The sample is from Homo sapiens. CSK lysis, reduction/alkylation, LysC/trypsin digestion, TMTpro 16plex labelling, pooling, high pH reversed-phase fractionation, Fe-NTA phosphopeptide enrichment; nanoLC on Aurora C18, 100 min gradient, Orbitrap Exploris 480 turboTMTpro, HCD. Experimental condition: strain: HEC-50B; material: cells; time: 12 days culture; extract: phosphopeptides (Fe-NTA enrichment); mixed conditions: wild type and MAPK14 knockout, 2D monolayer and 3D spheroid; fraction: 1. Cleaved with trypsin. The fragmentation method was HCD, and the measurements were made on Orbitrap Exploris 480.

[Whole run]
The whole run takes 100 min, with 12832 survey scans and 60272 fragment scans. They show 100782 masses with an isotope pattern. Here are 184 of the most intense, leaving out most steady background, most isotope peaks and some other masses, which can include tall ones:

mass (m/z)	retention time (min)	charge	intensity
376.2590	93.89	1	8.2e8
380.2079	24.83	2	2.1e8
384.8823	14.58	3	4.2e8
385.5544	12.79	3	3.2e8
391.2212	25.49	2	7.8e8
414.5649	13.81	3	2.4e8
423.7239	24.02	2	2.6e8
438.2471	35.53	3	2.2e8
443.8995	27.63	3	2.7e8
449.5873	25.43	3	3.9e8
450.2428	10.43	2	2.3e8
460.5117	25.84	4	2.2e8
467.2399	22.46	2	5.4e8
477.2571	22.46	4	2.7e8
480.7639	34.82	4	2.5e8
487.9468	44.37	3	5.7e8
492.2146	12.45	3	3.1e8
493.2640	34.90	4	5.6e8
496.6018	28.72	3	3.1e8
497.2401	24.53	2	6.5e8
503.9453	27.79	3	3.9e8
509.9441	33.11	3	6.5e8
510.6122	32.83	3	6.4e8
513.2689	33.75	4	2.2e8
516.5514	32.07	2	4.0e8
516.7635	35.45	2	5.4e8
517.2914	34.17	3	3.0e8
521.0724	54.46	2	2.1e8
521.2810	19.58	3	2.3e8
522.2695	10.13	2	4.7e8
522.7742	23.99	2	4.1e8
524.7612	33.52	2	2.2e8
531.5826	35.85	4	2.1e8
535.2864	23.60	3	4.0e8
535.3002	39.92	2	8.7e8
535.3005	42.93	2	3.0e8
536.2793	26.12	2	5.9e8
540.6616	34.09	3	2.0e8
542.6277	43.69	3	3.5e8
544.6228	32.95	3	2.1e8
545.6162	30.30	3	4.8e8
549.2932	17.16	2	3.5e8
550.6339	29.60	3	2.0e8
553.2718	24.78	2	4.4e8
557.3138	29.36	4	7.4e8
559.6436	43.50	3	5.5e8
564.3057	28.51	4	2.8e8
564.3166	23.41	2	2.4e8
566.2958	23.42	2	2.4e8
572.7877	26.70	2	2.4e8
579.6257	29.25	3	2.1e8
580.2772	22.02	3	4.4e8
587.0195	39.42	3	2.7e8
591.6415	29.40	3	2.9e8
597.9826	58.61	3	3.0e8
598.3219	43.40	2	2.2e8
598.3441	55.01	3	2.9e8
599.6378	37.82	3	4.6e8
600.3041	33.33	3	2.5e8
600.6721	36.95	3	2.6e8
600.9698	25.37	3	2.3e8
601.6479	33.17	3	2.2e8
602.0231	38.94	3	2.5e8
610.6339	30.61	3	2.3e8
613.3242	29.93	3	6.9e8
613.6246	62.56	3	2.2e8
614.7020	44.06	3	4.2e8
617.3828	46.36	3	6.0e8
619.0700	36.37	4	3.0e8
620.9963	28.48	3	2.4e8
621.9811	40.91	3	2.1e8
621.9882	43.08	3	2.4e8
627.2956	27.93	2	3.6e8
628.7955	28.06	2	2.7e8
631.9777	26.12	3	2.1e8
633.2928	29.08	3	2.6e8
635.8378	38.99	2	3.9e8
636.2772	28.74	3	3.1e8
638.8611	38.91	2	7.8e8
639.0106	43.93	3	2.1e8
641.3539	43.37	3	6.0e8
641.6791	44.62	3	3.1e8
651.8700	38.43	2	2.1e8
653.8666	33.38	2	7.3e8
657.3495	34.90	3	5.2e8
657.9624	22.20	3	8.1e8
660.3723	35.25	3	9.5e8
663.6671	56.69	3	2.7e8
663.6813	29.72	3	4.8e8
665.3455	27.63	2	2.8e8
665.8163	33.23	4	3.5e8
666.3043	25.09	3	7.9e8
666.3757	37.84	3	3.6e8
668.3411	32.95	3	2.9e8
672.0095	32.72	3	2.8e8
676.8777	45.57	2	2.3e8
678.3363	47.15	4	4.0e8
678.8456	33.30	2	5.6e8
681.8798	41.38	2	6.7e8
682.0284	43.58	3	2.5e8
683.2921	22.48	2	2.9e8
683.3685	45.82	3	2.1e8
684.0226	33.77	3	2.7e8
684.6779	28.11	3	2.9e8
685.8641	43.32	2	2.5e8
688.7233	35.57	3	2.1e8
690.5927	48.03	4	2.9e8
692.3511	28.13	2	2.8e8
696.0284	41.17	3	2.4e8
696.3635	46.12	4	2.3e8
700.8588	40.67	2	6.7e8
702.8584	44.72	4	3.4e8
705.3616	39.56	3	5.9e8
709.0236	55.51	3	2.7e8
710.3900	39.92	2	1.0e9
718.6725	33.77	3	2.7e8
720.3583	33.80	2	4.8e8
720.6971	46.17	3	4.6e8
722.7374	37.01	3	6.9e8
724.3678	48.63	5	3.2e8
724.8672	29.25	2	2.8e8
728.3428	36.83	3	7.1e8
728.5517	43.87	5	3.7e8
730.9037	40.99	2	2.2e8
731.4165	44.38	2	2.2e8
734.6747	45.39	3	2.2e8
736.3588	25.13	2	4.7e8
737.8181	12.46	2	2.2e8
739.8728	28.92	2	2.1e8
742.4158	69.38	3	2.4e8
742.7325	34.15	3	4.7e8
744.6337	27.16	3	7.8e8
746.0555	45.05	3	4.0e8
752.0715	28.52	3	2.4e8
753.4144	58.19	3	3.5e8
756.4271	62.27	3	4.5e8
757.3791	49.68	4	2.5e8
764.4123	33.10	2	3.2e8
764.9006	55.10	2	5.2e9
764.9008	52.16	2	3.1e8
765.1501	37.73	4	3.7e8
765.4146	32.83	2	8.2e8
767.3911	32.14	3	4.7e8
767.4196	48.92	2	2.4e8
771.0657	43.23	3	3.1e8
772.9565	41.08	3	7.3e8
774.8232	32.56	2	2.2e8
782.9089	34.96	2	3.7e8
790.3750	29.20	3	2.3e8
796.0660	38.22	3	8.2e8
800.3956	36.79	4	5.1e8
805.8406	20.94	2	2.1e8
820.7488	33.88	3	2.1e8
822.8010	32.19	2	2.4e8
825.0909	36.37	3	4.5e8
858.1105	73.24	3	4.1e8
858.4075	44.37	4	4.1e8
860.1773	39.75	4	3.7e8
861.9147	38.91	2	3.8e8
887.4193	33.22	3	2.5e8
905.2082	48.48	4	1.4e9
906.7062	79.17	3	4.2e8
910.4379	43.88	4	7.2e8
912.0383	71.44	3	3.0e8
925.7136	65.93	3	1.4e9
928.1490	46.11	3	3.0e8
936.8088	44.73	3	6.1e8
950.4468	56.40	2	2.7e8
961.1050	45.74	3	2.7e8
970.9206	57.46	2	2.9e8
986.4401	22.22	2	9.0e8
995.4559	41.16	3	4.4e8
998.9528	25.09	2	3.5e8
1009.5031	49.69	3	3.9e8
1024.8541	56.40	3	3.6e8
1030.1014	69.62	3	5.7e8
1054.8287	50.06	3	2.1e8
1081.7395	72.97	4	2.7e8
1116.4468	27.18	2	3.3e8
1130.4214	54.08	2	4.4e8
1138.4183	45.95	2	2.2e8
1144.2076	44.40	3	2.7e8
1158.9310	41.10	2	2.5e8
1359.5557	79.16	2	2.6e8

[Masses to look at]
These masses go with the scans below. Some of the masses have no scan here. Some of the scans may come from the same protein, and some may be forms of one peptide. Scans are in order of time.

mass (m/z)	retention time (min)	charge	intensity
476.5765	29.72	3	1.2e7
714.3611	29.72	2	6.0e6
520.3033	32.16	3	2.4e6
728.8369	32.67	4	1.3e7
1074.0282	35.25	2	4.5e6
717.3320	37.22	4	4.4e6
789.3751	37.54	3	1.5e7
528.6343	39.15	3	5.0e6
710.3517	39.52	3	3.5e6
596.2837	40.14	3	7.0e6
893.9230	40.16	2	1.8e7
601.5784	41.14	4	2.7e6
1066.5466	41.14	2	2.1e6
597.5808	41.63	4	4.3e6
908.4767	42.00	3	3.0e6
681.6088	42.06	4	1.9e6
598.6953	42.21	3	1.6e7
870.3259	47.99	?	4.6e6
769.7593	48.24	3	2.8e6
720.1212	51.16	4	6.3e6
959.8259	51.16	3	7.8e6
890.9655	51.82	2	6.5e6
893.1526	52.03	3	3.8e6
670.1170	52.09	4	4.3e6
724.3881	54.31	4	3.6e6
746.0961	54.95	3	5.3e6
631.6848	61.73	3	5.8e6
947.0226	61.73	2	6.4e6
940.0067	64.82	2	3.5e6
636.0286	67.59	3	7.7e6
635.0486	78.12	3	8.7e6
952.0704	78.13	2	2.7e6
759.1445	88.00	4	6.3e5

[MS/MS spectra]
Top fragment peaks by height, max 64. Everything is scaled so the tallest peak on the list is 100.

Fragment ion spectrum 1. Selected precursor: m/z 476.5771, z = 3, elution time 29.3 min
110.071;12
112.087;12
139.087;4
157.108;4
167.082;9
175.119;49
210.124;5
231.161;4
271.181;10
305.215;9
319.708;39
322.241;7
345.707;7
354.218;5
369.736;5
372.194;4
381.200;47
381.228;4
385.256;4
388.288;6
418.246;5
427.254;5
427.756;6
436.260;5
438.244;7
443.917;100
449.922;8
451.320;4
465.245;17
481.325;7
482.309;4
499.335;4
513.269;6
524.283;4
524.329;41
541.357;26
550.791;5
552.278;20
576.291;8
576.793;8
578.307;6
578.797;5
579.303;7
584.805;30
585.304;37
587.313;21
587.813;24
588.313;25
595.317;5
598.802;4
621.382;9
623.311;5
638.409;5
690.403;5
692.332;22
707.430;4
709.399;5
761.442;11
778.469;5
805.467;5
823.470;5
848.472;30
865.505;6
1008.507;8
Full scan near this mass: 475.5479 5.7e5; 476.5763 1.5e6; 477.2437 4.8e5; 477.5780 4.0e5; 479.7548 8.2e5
Candidate: [+304.2071]-C[+57.0215]SAS[+79.9663]PPLRR
Confidence in the match: high, 99%
Peak identities: 112.087 -> R-NH3 immonium; 157.108 -> y1-H2O; 175.119 -> y1; 271.181 -> y4^2; 305.215 -> whole tag; 319.708 -> y5^2; 354.218 -> y6-H3PO4^2; 443.917 -> precursor-H3PO4^3; 465.245 -> b1; 524.283 -> a2; 524.329 -> y4-NH3; 541.357 -> y4; 552.278 -> b2; 595.317 -> a3; 621.382 -> y5-NH3; 623.311 -> b3; 638.409 -> y5; 692.332 -> b4-H3PO4; 707.430 -> y6-H3PO4; 778.469 -> y7-H3PO4; 865.505 -> y8-H3PO4

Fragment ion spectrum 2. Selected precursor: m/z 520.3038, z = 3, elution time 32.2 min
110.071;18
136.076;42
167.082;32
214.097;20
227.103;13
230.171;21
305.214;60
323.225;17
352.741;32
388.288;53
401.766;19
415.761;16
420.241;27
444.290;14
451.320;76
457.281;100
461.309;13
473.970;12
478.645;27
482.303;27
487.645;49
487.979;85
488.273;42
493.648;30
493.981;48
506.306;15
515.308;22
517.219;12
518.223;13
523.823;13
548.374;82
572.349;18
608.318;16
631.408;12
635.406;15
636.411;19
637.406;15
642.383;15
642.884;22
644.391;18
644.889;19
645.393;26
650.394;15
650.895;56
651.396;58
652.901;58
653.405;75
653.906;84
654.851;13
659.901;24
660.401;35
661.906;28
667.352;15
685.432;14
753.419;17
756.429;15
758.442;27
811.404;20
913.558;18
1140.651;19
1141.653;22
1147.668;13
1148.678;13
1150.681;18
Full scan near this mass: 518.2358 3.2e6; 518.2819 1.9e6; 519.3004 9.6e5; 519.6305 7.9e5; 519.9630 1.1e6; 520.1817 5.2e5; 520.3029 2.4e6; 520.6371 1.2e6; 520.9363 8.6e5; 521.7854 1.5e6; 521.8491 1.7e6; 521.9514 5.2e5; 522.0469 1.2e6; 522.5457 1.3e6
Candidate: [+304.2071]-RQLQT[+79.9663]PK[+304.2071]
Confidence in the match: high, 99%
Peak identities: 305.214 -> whole tag; 415.761 -> b4^2; 451.320 -> y1; 457.281 -> b5-H3PO4^2; 461.309 -> b1; 487.645 -> precursor-H3PO4^3; 487.979 -> precursor-H3PO4^3 iso1; 548.374 -> y2; 572.349 -> b2-NH3; 631.408 -> y3-H3PO4; 685.432 -> b3-NH3; 913.558 -> b5-H3PO4

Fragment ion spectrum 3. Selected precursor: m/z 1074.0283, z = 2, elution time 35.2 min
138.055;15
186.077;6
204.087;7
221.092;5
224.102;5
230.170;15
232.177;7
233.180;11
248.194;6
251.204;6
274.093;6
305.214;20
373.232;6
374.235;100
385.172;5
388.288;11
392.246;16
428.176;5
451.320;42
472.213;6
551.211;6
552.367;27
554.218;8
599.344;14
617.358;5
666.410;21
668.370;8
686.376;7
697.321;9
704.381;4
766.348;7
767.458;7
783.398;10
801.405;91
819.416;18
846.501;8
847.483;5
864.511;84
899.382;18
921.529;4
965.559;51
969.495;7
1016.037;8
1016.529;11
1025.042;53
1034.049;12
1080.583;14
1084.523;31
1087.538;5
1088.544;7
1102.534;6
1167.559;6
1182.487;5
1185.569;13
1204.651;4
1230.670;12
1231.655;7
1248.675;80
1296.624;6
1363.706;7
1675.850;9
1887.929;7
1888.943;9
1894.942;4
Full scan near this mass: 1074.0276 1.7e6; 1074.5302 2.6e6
Candidate: [+304.2071]-S[+79.9663]PQSDPADTPTNTK[+304.2071]
Confidence in the match: high, 99%
Peak identities: 305.214 -> whole tag; 385.172 -> int(PADT); 428.176 -> int(PQSD); 451.320 -> y1; 472.213 -> b1; 552.367 -> y2; 599.344 -> b3-H3PO4; 666.410 -> y3; 686.376 -> b4-H3PO4; 697.321 -> b3; 766.348 -> b4-H2O; 767.458 -> y4; 801.405 -> b5-H3PO4; 846.501 -> y5-H2O; 847.483 -> y5-NH3; 864.511 -> y5; 899.382 -> b5; 965.559 -> y6; 969.495 -> b7-H3PO4; 1025.042 -> precursor-H3PO4^2; 1080.583 -> y7; 1084.523 -> b8-H3PO4; 1185.569 -> b9-H3PO4; 1230.670 -> y9-H2O; 1231.655 -> y9-NH3; 1248.675 -> y9; 1363.706 -> y10; 1675.850 -> y13

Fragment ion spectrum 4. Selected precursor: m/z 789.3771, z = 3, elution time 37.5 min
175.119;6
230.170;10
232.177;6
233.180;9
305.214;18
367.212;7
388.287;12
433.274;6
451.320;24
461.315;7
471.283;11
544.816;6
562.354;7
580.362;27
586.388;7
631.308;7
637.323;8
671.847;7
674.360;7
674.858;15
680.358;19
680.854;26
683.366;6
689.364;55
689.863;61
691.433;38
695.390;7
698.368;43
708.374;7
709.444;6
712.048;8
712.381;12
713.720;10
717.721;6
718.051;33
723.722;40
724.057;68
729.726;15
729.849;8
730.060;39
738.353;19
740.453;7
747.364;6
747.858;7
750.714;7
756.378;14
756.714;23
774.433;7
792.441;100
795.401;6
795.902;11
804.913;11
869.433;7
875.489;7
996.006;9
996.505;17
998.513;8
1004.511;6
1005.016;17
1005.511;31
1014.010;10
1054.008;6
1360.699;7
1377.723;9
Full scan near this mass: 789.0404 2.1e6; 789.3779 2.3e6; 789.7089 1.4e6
Candidate: [+304.2071]-RVSRS[+79.9663]S[+79.9663]FSSDPDEK[+304.2071] selected as M+1
Confidence in the match: very low, 15%
Could also be: [+304.2071]-RVSRS[+79.9663]SFS[+79.9663]SDPDEK[+304.2071] selected as M+1, very low, 15%; [+304.2071]-RVSRSS[+79.9663]FS[+79.9663]SDPDEK[+304.2071] selected as M+1, very low, 10%; [+304.2071]-RVS[+79.9663]RSSFS[+79.9663]SDPDEK[+304.2071] selected as M+1, very low, 10%
The fragments leave the site open.
Peak identities for the leading candidate: 305.214 -> whole tag; 451.320 -> y1; 461.315 -> b1; 562.354 -> y2-H2O; 580.362 -> y2; 637.323 -> b8-H3PO4^2; 695.390 -> y3; 738.353 -> b10-H3PO4^2; 756.378 -> precursor-H3PO4^3; 756.714 -> precursor-H3PO4^3 iso1; 774.433 -> y4-H2O; 792.441 -> y4

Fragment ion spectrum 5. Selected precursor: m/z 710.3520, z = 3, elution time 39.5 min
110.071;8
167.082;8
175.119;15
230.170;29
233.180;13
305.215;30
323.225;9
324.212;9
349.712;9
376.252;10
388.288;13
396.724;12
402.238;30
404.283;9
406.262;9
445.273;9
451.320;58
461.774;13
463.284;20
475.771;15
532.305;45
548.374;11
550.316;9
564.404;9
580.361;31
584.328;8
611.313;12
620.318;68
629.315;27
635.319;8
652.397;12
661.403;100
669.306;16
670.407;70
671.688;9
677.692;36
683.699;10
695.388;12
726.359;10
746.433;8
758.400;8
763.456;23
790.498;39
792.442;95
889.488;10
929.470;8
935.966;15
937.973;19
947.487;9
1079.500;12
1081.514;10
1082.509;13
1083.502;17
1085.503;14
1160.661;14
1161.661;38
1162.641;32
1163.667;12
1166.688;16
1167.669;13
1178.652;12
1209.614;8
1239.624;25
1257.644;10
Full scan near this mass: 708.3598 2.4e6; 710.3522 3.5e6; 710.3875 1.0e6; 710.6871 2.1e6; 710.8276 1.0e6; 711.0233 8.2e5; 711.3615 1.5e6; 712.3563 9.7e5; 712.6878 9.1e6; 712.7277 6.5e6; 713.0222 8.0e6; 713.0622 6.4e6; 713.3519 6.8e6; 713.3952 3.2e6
Candidate: [+304.2071]-VSRSS[+79.9663]FSSDPDEK[+304.2071]
Confidence in the match: medium, 65%
Could also be: [+304.2071]-VSRS[+79.9663]SFSSDPDEK[+304.2071], very low, 25%
The fragments leave the site open.
Peak identities for the leading candidate: 305.215 -> whole tag; 324.212 -> b3^2; 396.724 -> y4^2; 402.238 -> b5-H3PO4^2; 404.283 -> b1; 451.320 -> y1; 475.771 -> b6-H3PO4^2; 580.361 -> y2; 620.318 -> b9-H3PO4^2; 669.306 -> b9^2; 677.692 -> precursor-H3PO4^3; 695.388 -> y3; 726.359 -> b11-H3PO4^2; 792.442 -> y4; 1239.624 -> b9-H3PO4

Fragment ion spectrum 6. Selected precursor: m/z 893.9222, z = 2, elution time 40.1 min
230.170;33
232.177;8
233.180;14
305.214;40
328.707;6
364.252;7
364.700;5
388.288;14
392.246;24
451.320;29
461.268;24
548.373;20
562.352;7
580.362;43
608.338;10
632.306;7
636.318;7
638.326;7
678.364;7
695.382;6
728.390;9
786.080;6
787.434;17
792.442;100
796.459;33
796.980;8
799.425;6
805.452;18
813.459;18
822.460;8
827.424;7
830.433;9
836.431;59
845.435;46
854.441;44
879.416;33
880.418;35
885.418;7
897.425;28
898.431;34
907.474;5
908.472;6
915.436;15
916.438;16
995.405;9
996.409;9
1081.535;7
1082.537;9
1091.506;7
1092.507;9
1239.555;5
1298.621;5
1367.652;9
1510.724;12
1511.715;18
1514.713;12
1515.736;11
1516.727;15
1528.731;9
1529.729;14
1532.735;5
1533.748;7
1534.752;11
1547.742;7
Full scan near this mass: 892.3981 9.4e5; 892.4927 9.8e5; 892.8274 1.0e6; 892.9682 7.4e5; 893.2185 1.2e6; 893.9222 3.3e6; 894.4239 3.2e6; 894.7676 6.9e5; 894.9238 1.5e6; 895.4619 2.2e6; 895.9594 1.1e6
Candidate: [+304.2071]-SS[+79.9663]FSSDPDEK[+304.2071]
Confidence in the match: fairly high, 95%
Peak identities: 305.214 -> whole tag; 364.252 -> a1; 392.246 -> b1; 451.320 -> y1; 461.268 -> b2-H3PO4; 562.352 -> y2-H2O; 580.362 -> y2; 608.338 -> b3-H3PO4; 678.364 -> y3-NH3; 792.442 -> y4; 885.418 -> precursor-NH3^2; 897.425 -> b6-H3PO4; 907.474 -> y5; 995.405 -> b6; 996.409 -> b6 iso1; 1081.535 -> y7

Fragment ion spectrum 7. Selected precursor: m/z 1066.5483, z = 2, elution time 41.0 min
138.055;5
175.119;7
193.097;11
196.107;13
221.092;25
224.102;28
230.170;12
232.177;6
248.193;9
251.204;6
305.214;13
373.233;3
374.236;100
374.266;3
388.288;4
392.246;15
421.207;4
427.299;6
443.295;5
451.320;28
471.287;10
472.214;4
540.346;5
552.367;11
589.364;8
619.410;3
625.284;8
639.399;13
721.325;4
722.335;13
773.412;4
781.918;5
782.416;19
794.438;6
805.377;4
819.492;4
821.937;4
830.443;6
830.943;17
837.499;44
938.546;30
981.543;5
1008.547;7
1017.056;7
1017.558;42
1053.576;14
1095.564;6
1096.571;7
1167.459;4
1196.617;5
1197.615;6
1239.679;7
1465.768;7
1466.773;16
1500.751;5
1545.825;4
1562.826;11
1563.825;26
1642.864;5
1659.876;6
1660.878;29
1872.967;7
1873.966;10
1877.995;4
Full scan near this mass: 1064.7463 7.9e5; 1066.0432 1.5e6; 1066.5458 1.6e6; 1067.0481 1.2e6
Candidate: [+304.2071]-S[+79.9663]PPPESVDTPTSTK[+304.2071] selected as M+1
Confidence in the match: high, 99%
Peak identities: 305.214 -> whole tag; 421.207 -> int(PPPE); 451.320 -> y1; 471.287 -> b2-H3PO4; 472.214 -> b1; 552.367 -> y2; 625.284 -> int(PPESVD); 639.399 -> y3; 773.412 -> y12-NH3^2; 781.918 -> y12^2; 782.416 -> y12^2 iso1; 794.438 -> b5-H3PO4; 819.492 -> y5-H2O; 821.937 -> y13-NH3^2; 830.443 -> y13^2; 830.943 -> y13^2 iso1; 837.499 -> y5; 938.546 -> y6; 1017.056 -> precursor-H3PO4^2; 1017.558 -> precursor-H3PO4^2 iso1; 1053.576 -> y7; 1095.564 -> b8-H3PO4; 1096.571 -> b8-H3PO4 iso1; 1196.617 -> b9-H3PO4; 1197.615 -> b9-H3PO4 iso1; 1239.679 -> y9; 1465.768 -> y11; 1466.773 -> y11 iso1; 1562.826 -> y12; 1563.825 -> y12 iso1; 1642.864 -> y13-NH3; 1659.876 -> y13; 1660.878 -> y13 iso1

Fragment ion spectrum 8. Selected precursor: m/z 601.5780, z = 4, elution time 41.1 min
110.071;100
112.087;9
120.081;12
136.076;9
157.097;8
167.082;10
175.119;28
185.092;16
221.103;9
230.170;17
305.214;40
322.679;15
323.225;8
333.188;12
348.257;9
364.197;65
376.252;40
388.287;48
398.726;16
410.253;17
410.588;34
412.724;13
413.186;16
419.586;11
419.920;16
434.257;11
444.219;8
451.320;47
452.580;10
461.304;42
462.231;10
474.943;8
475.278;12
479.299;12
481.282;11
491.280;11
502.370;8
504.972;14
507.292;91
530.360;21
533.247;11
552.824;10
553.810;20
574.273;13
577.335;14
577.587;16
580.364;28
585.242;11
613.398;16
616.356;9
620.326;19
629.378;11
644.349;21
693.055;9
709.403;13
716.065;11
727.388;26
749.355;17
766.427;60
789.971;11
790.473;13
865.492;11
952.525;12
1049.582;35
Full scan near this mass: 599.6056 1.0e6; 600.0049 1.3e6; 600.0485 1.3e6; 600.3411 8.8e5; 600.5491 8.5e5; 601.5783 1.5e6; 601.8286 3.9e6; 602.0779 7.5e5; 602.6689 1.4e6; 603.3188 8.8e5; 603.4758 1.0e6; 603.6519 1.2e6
Candidate: [+304.2071]-AMHT[+79.9663]PK[+304.2071]PSVGEEK[+304.2071]
Confidence in the match: high, 99%
Peak identities: 110.071 -> H immonium; 157.097 -> int(VG); 167.082 -> int(PS-H2O); 185.092 -> int(PS); 305.214 -> whole tag; 322.679 -> b3^2; 348.257 -> a1; 364.197 -> b4-H3PO4^2; 376.252 -> b1; 412.724 -> b5-H3PO4^2; 413.186 -> b4^2; 451.320 -> y1; 479.299 -> a2; 502.370 -> int(PK[+304.2071]-CO); 507.292 -> b2; 530.360 -> int(PK[+304.2071]); 580.364 -> y2; 616.356 -> a3; 644.349 -> b3; 709.403 -> y3; 727.388 -> b4-H3PO4; 766.427 -> y4; 789.971 -> y9^2; 790.473 -> y9^2 iso1; 865.492 -> y5; 952.525 -> y6; 1049.582 -> y7

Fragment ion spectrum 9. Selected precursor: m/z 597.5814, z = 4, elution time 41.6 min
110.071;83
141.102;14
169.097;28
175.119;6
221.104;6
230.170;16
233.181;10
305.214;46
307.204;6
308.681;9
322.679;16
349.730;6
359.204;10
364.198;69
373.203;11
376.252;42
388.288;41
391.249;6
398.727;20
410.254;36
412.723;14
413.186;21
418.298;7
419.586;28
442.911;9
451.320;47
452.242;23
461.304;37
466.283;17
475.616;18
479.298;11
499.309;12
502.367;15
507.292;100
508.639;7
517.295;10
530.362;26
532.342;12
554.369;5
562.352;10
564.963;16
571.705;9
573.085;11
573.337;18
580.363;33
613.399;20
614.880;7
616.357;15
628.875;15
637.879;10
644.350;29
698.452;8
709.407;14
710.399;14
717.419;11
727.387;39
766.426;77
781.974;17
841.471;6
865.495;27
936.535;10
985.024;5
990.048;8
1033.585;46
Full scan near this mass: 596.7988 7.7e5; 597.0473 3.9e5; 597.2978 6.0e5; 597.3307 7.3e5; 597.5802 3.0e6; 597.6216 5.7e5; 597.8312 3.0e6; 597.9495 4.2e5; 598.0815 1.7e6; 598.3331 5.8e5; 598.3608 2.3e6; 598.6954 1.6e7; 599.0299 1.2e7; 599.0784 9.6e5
Candidate: [+304.2071]-AMHT[+79.9663]PK[+304.2071]PAVGEEK[+304.2071]
Confidence in the match: high, 99%
Peak identities: 110.071 -> H immonium; 141.102 -> int(PA-CO); 169.097 -> int(PA); 305.214 -> whole tag; 322.679 -> b3^2; 364.198 -> b4-H3PO4^2; 376.252 -> b1; 412.723 -> b5-H3PO4^2; 413.186 -> b4^2; 451.320 -> y1; 452.242 -> b6^3; 479.298 -> a2; 502.367 -> int(PK[+304.2071]-CO); 507.292 -> b2; 517.295 -> y7^2; 530.362 -> int(PK[+304.2071]); 562.352 -> y2-H2O; 573.085 -> precursor-H3PO4^4; 573.337 -> precursor-H3PO4^4 iso1; 580.363 -> y2; 616.357 -> a3; 628.875 -> b6-H3PO4^2; 644.350 -> b3; 698.452 -> int(PK[+304.2071]PA); 709.407 -> y3; 727.387 -> b4-H3PO4; 766.426 -> y4; 781.974 -> y9^2; 865.495 -> y5; 936.535 -> y6; 1033.585 -> y7

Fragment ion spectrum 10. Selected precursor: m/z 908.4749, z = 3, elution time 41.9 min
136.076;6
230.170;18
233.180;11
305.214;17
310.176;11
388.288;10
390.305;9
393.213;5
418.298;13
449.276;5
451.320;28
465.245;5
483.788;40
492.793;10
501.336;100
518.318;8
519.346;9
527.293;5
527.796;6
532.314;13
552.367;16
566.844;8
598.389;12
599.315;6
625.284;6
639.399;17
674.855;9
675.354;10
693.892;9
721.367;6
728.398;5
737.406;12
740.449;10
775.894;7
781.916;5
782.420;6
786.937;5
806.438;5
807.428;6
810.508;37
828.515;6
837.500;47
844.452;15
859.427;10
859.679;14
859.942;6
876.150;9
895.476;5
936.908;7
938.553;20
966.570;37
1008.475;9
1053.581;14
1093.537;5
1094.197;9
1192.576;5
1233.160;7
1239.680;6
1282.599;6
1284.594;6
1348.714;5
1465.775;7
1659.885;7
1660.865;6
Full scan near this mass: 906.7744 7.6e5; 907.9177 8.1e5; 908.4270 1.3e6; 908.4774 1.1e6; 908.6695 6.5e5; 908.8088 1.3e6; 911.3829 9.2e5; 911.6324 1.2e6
Candidate: [+304.2071]-C[+57.0215]K[+304.2071]S[+79.9663]PPPESVDTPTSTK[+304.2071]
Confidence in the match: high, 99%
Peak identities: 305.214 -> whole tag; 449.276 -> b2^2; 451.320 -> y1; 465.245 -> b1; 483.788 -> b3-H3PO4^2; 527.293 -> y7^2; 527.796 -> y7^2 iso1; 532.314 -> b4-H3PO4^2; 552.367 -> y2; 625.284 -> int(PPESVD); 639.399 -> y3; 693.892 -> b7-H3PO4^2; 737.406 -> b8-H3PO4^2; 740.449 -> y4; 781.916 -> y12^2; 782.420 -> y12^2 iso1; 786.937 -> b9-H3PO4^2; 837.500 -> y5; 844.452 -> b10-H3PO4^2; 938.553 -> y6; 966.570 -> b3-H3PO4; 1053.581 -> y7; 1239.680 -> y9; 1465.775 -> y11; 1659.885 -> y13

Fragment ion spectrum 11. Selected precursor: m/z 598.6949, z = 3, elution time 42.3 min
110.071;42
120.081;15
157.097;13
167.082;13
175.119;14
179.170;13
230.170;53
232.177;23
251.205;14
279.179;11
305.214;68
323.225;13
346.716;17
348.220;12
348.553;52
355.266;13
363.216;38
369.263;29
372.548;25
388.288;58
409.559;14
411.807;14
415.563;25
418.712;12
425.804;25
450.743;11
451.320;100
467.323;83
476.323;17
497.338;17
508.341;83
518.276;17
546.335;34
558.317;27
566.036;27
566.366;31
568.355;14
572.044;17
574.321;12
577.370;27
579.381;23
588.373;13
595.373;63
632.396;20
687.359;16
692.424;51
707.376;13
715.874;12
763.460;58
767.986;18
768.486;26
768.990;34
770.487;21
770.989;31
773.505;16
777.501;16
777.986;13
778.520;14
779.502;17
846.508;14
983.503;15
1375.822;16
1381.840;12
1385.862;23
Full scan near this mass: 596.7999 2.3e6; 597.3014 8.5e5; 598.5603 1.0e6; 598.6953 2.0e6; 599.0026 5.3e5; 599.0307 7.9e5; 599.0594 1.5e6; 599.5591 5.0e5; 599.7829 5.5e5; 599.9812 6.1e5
Candidate: [+304.2071]-K[+304.2071]LT[+79.9663]PSAGK[+304.2071]
Confidence in the match: high, 99%
Peak identities: 305.214 -> whole tag; 369.263 -> b1^2; 425.804 -> b2^2; 451.320 -> y1; 467.323 -> b3-H3PO4^2; 508.341 -> y2; 566.036 -> precursor-H3PO4^3; 566.366 -> precursor-H3PO4^3 iso1; 579.381 -> y3; 763.460 -> y5; 846.508 -> y6-H3PO4

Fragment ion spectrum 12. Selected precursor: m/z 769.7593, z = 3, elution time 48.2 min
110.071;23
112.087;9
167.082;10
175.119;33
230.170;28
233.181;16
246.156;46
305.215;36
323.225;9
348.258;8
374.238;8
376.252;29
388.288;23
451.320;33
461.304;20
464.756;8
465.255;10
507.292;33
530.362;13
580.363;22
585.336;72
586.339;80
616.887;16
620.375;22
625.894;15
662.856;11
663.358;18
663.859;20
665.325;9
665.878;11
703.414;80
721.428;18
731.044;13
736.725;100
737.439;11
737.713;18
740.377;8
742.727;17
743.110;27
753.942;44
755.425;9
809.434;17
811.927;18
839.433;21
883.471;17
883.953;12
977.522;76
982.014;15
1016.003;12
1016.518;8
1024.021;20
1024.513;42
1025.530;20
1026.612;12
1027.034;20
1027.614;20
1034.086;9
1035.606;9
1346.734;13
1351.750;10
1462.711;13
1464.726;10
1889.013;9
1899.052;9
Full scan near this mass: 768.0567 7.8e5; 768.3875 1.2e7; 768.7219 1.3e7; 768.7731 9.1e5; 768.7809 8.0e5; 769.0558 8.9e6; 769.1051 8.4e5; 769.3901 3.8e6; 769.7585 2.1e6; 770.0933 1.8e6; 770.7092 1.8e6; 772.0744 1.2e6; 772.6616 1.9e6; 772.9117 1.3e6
Candidate: [+304.2071]-AMLT[+79.9663]PK[+304.2071]PAGGDEK[+304.2071]
Confidence in the match: high, 99%
Peak identities: 305.215 -> whole tag; 348.258 -> a1; 376.252 -> b1; 451.320 -> y1; 507.292 -> b2; 580.363 -> y2; 616.887 -> b6-H3PO4^2; 620.375 -> b3; 665.878 -> b6^2; 703.414 -> b4-H3PO4; 753.942 -> y9^2; 809.434 -> y5; 977.522 -> y7

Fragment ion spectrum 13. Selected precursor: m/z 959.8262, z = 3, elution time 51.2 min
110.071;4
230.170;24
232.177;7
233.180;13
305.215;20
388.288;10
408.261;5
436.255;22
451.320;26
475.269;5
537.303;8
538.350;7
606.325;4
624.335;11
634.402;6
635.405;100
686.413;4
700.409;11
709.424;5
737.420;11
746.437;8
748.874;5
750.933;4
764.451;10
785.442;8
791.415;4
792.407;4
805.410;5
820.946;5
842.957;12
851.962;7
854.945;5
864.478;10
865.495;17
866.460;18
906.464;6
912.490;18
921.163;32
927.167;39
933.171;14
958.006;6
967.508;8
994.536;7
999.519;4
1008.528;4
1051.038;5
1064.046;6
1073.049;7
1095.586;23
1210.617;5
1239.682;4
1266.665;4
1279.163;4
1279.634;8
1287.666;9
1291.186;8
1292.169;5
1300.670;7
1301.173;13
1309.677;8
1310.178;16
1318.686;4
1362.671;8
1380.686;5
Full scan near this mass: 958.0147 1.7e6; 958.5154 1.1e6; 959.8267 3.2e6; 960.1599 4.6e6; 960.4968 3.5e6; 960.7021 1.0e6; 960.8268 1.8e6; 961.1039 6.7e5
Candidate: [+304.2071]-MTSLETK[+304.2071]TS[+79.9663]DTETEPSK[+304.2071]
Confidence in the match: high, 98%
Peak identities: 305.215 -> whole tag; 408.261 -> a1; 436.255 -> b1; 451.320 -> y1; 537.303 -> b2; 538.350 -> y2; 606.325 -> b3-H2O; 624.335 -> b3; 635.405 -> y3; 700.409 -> b7^2; 709.424 -> a4; 737.420 -> b4; 746.437 -> y4-H2O; 750.933 -> b8^2; 764.451 -> y4; 785.442 -> b9-H3PO4^2; 842.957 -> b10-H3PO4^2; 865.495 -> y5; 866.460 -> b5; 927.167 -> precursor-H3PO4^3; 958.006 -> b12-H3PO4^2; 967.508 -> b6; 994.536 -> y6; 1008.528 -> b13-H3PO4^2; 1073.049 -> b14-H3PO4^2; 1095.586 -> y7; 1210.617 -> y8; 1279.634 -> y9-H3PO4; 1380.686 -> y10-H3PO4

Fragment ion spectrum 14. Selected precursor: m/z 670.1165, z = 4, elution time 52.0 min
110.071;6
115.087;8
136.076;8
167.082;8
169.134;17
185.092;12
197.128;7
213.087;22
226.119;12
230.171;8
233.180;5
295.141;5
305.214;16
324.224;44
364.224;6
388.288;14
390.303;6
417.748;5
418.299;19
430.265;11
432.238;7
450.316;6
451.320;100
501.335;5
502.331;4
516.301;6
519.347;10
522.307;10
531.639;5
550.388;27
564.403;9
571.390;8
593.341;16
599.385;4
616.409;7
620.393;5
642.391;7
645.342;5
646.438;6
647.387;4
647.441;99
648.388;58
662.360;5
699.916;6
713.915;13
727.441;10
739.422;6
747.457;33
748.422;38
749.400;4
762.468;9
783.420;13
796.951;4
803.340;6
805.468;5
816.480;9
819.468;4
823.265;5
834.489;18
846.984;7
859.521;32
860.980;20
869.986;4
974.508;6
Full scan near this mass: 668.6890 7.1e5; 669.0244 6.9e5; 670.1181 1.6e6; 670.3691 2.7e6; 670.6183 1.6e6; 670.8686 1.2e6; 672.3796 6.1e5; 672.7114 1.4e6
Candidate: [+304.2071]-ITEVSC[+57.0215]K[+304.2071]S[+79.9663]PQPDPVK[+304.2071]
Confidence in the match: high, 99%
Peak identities: 169.134 -> int(PV-CO); 185.092 -> int(PD-CO); 197.128 -> int(PV); 213.087 -> int(PD); 226.119 -> int(PQ); 305.214 -> whole tag; 324.224 -> y3^2; 390.303 -> a1; 418.299 -> b1; 430.265 -> y5^2; 451.320 -> y1; 501.335 -> b2-H2O; 519.347 -> b2; 550.388 -> y2; 593.341 -> int(C[+57.0215]K[+304.2071]); 620.393 -> a3; 647.441 -> y3; 648.388 -> b3; 713.915 -> b7^2; 747.457 -> b4; 748.422 -> b8-H3PO4^2; 762.468 -> y4; 796.951 -> b9-H3PO4^2; 816.480 -> b5-H2O; 834.489 -> b5; 859.521 -> y5; 860.980 -> b10-H3PO4^2

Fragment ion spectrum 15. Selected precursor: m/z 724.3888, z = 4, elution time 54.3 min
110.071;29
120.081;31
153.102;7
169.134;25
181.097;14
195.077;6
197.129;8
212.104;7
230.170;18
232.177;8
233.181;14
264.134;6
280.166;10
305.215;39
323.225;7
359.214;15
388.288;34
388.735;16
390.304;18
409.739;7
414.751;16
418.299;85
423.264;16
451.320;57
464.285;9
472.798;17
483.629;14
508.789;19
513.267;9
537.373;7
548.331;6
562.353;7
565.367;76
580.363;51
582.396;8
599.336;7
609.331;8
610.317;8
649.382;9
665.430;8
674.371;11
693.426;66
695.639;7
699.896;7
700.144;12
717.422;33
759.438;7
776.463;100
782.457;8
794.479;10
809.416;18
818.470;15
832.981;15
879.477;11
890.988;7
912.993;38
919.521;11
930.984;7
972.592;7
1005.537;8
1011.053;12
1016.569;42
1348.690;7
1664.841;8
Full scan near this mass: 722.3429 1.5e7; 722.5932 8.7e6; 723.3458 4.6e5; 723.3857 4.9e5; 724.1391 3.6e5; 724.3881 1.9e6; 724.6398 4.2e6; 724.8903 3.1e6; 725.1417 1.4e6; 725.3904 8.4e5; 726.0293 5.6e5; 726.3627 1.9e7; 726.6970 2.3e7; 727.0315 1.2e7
Candidate: [+304.2071]-LFQT[+79.9663]PVC[+57.0215]TDK[+304.2071]PTTHEK[+304.2071]
Confidence in the match: high, 99%
Peak identities: 110.071 -> H immonium; 120.081 -> F immonium; 169.134 -> int(PV-CO); 197.129 -> int(PV); 305.215 -> whole tag; 359.214 -> y3^2; 390.304 -> a1; 409.739 -> y4^2; 418.299 -> b1; 451.320 -> y1; 483.629 -> y7^3; 508.789 -> y6^2; 537.373 -> a2; 562.353 -> y2-H2O; 565.367 -> b2; 580.363 -> y2; 649.382 -> int(TDK[+304.2071]); 665.430 -> a3; 674.371 -> y12^3; 693.426 -> b3; 699.896 -> precursor-H3PO4^4; 700.144 -> precursor-H3PO4^4 iso1; 717.422 -> y3; 776.463 -> b4-H3PO4; 782.457 -> y8^2; 809.416 -> int(C[+57.0215]TDK[+304.2071]); 818.470 -> y4; 832.981 -> y9^2; 912.993 -> y10^2; 919.521 -> y5; 930.984 -> b10-H2O^2; 972.592 -> b6-H3PO4; 1005.537 -> int(PVC[+57.0215]TDK[+304.2071]); 1011.053 -> y12^2; 1016.569 -> y6; 1348.690 -> b9-H3PO4

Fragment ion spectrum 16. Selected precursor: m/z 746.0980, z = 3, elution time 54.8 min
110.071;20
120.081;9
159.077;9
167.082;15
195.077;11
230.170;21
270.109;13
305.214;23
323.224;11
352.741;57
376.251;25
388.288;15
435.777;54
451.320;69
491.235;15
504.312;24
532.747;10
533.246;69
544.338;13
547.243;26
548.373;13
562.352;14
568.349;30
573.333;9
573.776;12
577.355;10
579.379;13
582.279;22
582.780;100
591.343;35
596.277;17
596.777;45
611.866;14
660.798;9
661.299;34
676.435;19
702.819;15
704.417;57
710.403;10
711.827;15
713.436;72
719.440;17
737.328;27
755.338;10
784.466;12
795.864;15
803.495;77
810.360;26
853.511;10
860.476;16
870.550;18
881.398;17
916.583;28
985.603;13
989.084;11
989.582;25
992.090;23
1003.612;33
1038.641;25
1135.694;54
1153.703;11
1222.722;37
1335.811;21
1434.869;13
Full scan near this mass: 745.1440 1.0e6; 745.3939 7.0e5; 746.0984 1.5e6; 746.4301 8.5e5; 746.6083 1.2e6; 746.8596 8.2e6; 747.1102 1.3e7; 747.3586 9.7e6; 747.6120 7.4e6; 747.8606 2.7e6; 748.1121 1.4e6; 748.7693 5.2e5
Candidate: [+304.2071]-AQSLVISPPAPS[+79.9663]PRK[+304.2071]
Confidence in the match: high, 99%
Peak identities: 305.214 -> whole tag; 352.741 -> y3^2; 376.251 -> b1; 435.777 -> y5-H3PO4^2; 451.320 -> y1; 504.312 -> b2; 568.349 -> y8-H3PO4^2; 573.333 -> b3-H2O; 591.343 -> b3; 611.866 -> y9-H3PO4^2; 713.436 -> precursor-H3PO4^3; 803.495 -> b5; 870.550 -> y5-H3PO4; 916.583 -> b6; 985.603 -> b7-H2O; 1003.612 -> b7; 1038.641 -> y7-H3PO4; 1135.694 -> y8-H3PO4; 1222.722 -> y9-H3PO4; 1335.811 -> y10-H3PO4; 1434.869 -> y11-H3PO4

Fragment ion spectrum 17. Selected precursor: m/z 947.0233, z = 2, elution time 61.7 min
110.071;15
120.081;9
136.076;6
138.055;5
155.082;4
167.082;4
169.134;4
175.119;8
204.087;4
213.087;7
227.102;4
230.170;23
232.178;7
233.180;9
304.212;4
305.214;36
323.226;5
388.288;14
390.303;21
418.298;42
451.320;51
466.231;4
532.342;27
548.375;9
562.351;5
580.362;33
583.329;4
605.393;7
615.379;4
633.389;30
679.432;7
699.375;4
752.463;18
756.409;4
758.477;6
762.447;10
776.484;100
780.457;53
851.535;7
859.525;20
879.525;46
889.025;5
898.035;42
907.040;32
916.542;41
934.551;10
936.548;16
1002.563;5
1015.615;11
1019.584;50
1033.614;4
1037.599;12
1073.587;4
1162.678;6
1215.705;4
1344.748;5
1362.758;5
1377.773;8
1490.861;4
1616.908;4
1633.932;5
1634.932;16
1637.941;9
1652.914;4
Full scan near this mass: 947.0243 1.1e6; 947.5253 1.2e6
Candidate: [+304.2071]-INTFVGT[+79.9663]PVEK[+304.2071]
Confidence in the match: high, 99%
Peak identities: 120.081 -> F immonium; 305.214 -> whole tag; 390.303 -> a1; 418.298 -> b1; 451.320 -> y1; 532.342 -> b2; 562.351 -> y2-H2O; 580.362 -> y2; 605.393 -> a3; 615.379 -> b3-H2O; 633.389 -> b3; 679.432 -> y3; 752.463 -> a4; 758.477 -> y4-H2O; 762.447 -> b4-H2O; 776.484 -> y4; 780.457 -> b4; 851.535 -> a5; 859.525 -> y5-H3PO4; 879.525 -> b5; 898.035 -> precursor-H3PO4^2; 916.542 -> y6-H3PO4; 936.548 -> b6; 1015.615 -> y7-H3PO4; 1019.584 -> b7-H3PO4; 1162.678 -> y8-H3PO4; 1215.705 -> b9-H3PO4; 1344.748 -> b10-H3PO4; 1377.773 -> y10-H3PO4

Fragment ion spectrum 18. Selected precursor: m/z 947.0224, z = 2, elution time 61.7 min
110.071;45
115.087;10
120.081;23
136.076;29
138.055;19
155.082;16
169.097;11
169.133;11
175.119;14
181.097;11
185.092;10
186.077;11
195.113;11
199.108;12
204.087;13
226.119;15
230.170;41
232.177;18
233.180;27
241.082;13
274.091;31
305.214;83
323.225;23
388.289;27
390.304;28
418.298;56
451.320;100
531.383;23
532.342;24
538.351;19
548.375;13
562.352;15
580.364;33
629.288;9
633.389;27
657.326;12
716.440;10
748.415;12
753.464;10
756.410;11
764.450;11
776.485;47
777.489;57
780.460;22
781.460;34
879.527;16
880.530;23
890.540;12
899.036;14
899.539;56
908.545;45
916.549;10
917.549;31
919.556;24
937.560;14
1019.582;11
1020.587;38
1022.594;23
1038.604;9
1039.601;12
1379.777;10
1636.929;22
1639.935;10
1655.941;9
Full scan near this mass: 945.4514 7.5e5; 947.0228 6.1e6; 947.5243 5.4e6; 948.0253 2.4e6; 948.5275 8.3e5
The same precursor as scan 17 and at about the same time. Shared peaks include that scan's b1, b2, b3, b4, b5, y1, y2 and y4.
Candidate: [+304.2071]-INTFVGT[+79.9663]PVEK[+304.2071]
Confidence in the match: high, 99%
Peak identities: 120.081 -> F immonium; 305.214 -> whole tag; 390.304 -> a1; 418.298 -> b1; 451.320 -> y1; 532.342 -> b2; 562.352 -> y2-H2O; 580.364 -> y2; 633.389 -> b3; 776.485 -> y4; 780.460 -> b4; 879.527 -> b5; 916.549 -> y6-H3PO4; 1019.582 -> b7-H3PO4

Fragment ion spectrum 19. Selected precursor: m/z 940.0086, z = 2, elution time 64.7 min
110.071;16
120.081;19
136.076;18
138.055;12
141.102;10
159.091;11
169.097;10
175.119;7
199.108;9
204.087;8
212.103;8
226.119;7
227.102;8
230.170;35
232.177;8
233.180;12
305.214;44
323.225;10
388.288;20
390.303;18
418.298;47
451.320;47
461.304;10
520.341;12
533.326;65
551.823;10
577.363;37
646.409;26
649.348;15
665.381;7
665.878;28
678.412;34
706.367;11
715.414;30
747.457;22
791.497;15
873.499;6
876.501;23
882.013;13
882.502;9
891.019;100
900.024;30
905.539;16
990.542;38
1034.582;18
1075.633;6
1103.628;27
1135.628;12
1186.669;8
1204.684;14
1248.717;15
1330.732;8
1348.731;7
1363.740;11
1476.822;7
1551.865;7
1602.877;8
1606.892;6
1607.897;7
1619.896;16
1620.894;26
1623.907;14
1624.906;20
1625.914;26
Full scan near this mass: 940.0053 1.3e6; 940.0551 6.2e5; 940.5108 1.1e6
Candidate: [+304.2071]-LDLTENLTGS[+79.9663]K[+304.2071]
Confidence in the match: high, 99%
Peak identities: 305.214 -> whole tag; 390.303 -> a1; 418.298 -> b1; 451.320 -> y1; 520.341 -> y2-H3PO4; 533.326 -> b2; 577.363 -> y3-H3PO4; 646.409 -> b3; 678.412 -> y4-H3PO4; 747.457 -> b4; 791.497 -> y5-H3PO4; 876.501 -> b5; 891.019 -> precursor-H3PO4^2; 905.539 -> y6-H3PO4; 990.542 -> b6; 1034.582 -> y7-H3PO4; 1075.633 -> a7; 1103.628 -> b7; 1135.628 -> y8-H3PO4; 1186.669 -> b8-H2O; 1204.684 -> b8; 1248.717 -> y9-H3PO4; 1363.740 -> y10-H3PO4

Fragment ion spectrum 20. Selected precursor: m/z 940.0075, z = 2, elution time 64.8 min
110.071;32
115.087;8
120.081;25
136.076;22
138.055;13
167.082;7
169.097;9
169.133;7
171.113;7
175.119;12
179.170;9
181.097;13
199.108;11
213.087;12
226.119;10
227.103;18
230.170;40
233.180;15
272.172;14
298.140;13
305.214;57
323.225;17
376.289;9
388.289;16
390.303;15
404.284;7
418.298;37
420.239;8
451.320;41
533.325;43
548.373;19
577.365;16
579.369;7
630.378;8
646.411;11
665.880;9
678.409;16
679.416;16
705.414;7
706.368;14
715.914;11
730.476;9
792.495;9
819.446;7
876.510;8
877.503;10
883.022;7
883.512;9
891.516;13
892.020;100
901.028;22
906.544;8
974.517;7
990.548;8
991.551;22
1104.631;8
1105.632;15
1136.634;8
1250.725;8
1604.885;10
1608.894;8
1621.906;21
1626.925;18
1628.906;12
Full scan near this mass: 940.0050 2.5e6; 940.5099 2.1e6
Same precursor as scan 19 and at about the same time. The peaks in common include scan 19's b1, b2, b3, b5, b6 and y1.
Candidate: [+304.2071]-LDLTENLTGS[+79.9663]K[+304.2071]
Confidence in the match: fairly high, 90%
Could also be: [+304.2071]-LDLTENLT[+79.9663]GSK[+304.2071], very low, 5%
The fragments leave the site open.
Peak identities for the leading candidate: 305.214 -> whole tag; 390.303 -> a1; 418.298 -> b1; 451.320 -> y1; 533.325 -> b2; 577.365 -> y3-H3PO4; 646.411 -> b3; 678.409 -> y4-H3PO4; 876.510 -> b5; 990.548 -> b6

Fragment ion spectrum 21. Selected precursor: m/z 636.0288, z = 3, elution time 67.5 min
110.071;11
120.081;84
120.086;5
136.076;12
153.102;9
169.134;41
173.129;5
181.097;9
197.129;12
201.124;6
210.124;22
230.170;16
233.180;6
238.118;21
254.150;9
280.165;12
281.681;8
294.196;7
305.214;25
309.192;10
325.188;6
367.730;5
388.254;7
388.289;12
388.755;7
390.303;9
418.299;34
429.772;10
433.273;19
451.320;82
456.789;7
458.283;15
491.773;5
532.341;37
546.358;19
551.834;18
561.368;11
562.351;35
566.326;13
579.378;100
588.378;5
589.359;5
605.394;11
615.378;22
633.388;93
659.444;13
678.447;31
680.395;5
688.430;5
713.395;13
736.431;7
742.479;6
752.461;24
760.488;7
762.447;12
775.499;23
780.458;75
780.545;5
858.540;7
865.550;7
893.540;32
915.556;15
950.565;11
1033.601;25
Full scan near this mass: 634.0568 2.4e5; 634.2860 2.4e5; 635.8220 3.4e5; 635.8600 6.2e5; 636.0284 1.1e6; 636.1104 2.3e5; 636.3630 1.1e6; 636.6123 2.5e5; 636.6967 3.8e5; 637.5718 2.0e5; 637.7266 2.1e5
Candidate: [+304.2071]-INTFLGT[+79.9663]PVQK[+304.2071]
Confidence in the match: high, 99%
Peak identities: 120.081 -> F immonium; 169.134 -> int(PV-CO); 197.129 -> int(PV); 281.681 -> y2-NH3^2; 305.214 -> whole tag; 325.188 -> int(PVQ); 388.254 -> y4^2; 390.303 -> a1; 418.299 -> b1; 429.772 -> y5-H3PO4^2; 451.320 -> y1; 458.283 -> y6-H3PO4^2; 532.341 -> b2; 561.368 -> y2-H2O; 562.351 -> y2-NH3; 579.378 -> y2; 605.394 -> a3; 615.378 -> b3-H2O; 633.388 -> b3; 678.447 -> y3; 752.461 -> a4; 762.447 -> b4-H2O; 775.499 -> y4; 780.458 -> b4; 858.540 -> y5-H3PO4; 865.550 -> a5; 893.540 -> b5; 915.556 -> y6-H3PO4; 950.565 -> b6; 1033.601 -> b7-H3PO4

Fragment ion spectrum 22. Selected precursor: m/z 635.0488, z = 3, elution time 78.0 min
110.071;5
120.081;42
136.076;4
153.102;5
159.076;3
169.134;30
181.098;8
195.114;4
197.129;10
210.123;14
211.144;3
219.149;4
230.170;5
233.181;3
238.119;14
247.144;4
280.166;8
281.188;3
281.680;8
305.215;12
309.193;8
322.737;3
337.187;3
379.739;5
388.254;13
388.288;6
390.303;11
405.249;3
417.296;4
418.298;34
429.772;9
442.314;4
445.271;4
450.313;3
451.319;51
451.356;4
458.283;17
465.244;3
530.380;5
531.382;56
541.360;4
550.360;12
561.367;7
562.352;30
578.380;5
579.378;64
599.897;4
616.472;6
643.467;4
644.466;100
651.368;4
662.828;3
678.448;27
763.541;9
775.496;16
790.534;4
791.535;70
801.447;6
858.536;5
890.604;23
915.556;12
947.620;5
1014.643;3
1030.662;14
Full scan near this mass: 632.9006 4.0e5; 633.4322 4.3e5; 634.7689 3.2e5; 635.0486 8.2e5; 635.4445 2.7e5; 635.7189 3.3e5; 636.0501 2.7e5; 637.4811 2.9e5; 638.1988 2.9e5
Candidate: [+304.2071]-IIIFVGT[+79.9663]PVQK[+304.2071]
Confidence in the match: high, 99%
Peak identities: 120.081 -> F immonium; 169.134 -> int(PV-CO); 197.129 -> int(PV); 219.149 -> int(FV-CO); 247.144 -> int(FV); 281.680 -> y2-NH3^2; 305.215 -> whole tag; 379.739 -> y4-NH3^2; 388.254 -> y4^2; 390.303 -> a1; 418.298 -> b1; 429.772 -> y5-H3PO4^2; 451.319 -> y1; 458.283 -> y6-H3PO4^2; 531.382 -> b2; 561.367 -> y2-H2O; 562.352 -> y2-NH3; 579.378 -> y2; 616.472 -> a3; 644.466 -> b3; 678.448 -> y3; 763.541 -> a4; 775.496 -> y4; 791.535 -> b4; 858.536 -> y5-H3PO4; 890.604 -> b5; 915.556 -> y6-H3PO4; 947.620 -> b6; 1030.662 -> b7-H3PO4

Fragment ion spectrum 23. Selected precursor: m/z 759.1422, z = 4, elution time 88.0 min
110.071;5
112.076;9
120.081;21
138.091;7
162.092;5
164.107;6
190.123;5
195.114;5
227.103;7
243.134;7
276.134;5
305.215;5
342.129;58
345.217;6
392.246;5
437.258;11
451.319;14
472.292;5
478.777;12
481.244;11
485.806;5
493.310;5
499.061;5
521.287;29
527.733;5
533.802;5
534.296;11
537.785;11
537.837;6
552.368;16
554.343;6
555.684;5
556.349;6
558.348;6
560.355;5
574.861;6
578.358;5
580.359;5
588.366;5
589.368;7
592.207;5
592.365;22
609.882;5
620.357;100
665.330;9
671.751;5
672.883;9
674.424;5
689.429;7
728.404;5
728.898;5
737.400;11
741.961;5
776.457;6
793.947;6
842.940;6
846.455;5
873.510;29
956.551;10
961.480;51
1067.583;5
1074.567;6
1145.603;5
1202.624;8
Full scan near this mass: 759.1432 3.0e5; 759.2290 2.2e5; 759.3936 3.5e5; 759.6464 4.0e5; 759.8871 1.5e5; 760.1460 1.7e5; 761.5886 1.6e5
Candidate: [+304.2071]-SEVPEDLAGFIELFQT[+79.9663]PSHTK[+304.2071]
Confidence in the match: high, 99%
Peak identities: 110.071 -> H immonium; 120.081 -> F immonium; 227.103 -> int(PE); 243.134 -> int(IE); 276.134 -> int(FQ); 305.215 -> whole tag; 342.129 -> int(PED); 345.217 -> y3^2; 392.246 -> b1; 437.258 -> y5^2; 451.319 -> y1; 478.777 -> y6-H3PO4^2; 521.287 -> b2; 552.368 -> y2; 592.365 -> a3; 620.357 -> b3; 665.330 -> y8^2; 672.883 -> y9-H3PO4^2; 689.429 -> y3; 737.400 -> y10-H3PO4^2; 776.457 -> y4; 793.947 -> y11-H3PO4^2; 842.940 -> y11^2; 846.455 -> b5; 873.510 -> y5; 956.551 -> y6-H3PO4; 961.480 -> b6; 1074.567 -> b7; 1145.603 -> b8; 1202.624 -> b9

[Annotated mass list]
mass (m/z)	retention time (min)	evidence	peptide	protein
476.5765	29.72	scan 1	[+304.2071]-C[+57.0215]SAS[+79.9663]PPLRR	MKI67
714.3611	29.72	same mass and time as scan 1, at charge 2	[+304.2071]-C[+57.0215]SAS[+79.9663]PPLRR	MKI67
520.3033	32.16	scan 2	[+304.2071]-RQLQT[+79.9663]PK[+304.2071]	MKI67
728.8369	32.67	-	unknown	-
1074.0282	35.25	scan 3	[+304.2071]-S[+79.9663]PQSDPADTPTNTK[+304.2071]	MKI67
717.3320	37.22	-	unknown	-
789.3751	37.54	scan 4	[+304.2071]-RVSRS[+79.9663]S[+79.9663]FSSDPDEK[+304.2071] selected as M+1 (only a guess)	MKI67, if the peptide is right
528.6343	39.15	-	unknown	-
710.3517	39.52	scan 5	[+304.2071]-VSRSS[+79.9663]FSSDPDEK[+304.2071] (site uncertain)	MKI67
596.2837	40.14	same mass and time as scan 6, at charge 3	[+304.2071]-SS[+79.9663]FSSDPDEK[+304.2071]	MKI67
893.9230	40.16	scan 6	[+304.2071]-SS[+79.9663]FSSDPDEK[+304.2071]	MKI67
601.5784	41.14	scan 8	[+304.2071]-AMHT[+79.9663]PK[+304.2071]PSVGEEK[+304.2071]	MKI67
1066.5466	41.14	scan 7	[+304.2071]-S[+79.9663]PPPESVDTPTSTK[+304.2071] selected as M+1	MKI67
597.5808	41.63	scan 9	[+304.2071]-AMHT[+79.9663]PK[+304.2071]PAVGEEK[+304.2071]	MKI67
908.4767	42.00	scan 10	[+304.2071]-C[+57.0215]K[+304.2071]S[+79.9663]PPPESVDTPTSTK[+304.2071]	MKI67
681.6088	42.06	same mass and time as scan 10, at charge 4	[+304.2071]-C[+57.0215]K[+304.2071]S[+79.9663]PPPESVDTPTSTK[+304.2071]	MKI67
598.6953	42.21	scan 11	[+304.2071]-K[+304.2071]LT[+79.9663]PSAGK[+304.2071]	MKI67
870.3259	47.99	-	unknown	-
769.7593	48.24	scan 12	[+304.2071]-AMLT[+79.9663]PK[+304.2071]PAGGDEK[+304.2071]	MKI67
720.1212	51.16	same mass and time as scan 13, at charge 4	[+304.2071]-MTSLETK[+304.2071]TS[+79.9663]DTETEPSK[+304.2071]	MKI67
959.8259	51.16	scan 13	[+304.2071]-MTSLETK[+304.2071]TS[+79.9663]DTETEPSK[+304.2071]	MKI67
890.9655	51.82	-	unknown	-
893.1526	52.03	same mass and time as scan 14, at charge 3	[+304.2071]-ITEVSC[+57.0215]K[+304.2071]S[+79.9663]PQPDPVK[+304.2071]	MKI67
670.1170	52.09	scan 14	[+304.2071]-ITEVSC[+57.0215]K[+304.2071]S[+79.9663]PQPDPVK[+304.2071]	MKI67
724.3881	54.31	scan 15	[+304.2071]-LFQT[+79.9663]PVC[+57.0215]TDK[+304.2071]PTTHEK[+304.2071]	MKI67
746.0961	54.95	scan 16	[+304.2071]-AQSLVISPPAPS[+79.9663]PRK[+304.2071]	MKI67
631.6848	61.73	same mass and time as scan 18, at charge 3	[+304.2071]-INTFVGT[+79.9663]PVEK[+304.2071]	MKI67
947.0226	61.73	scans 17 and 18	[+304.2071]-INTFVGT[+79.9663]PVEK[+304.2071]	MKI67
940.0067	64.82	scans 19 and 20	[+304.2071]-LDLTENLTGS[+79.9663]K[+304.2071]	MKI67
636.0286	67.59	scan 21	[+304.2071]-INTFLGT[+79.9663]PVQK[+304.2071]	MKI67
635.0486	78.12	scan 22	[+304.2071]-IIIFVGT[+79.9663]PVQK[+304.2071]	MKI67
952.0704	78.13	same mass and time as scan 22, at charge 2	[+304.2071]-IIIFVGT[+79.9663]PVQK[+304.2071]	MKI67
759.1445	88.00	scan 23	[+304.2071]-SEVPEDLAGFIELFQT[+79.9663]PSHTK[+304.2071]	MKI67

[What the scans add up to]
- Scans 1, 2, 3, 5, 6, 7, 8, 9, 10, 11, 12, 13, 14, 15, 16, 17, 18, 19, 20, 21, 22 and 23: 20 peptides of Proliferation marker protein Ki-67 (MKI67, P46013). These scans cover residues 124-136, 573-587, 824-832, 851-867, 1129-1144, 1165-1185, 1209-1215, 1295-1307, 1309-1330, 1473-1488, 1704-1724, 1781-1793, 1795-1805, 1861-1874, 1917-1927 and 1976-1990 of its 3256 residues. Scan 4 may belong here too.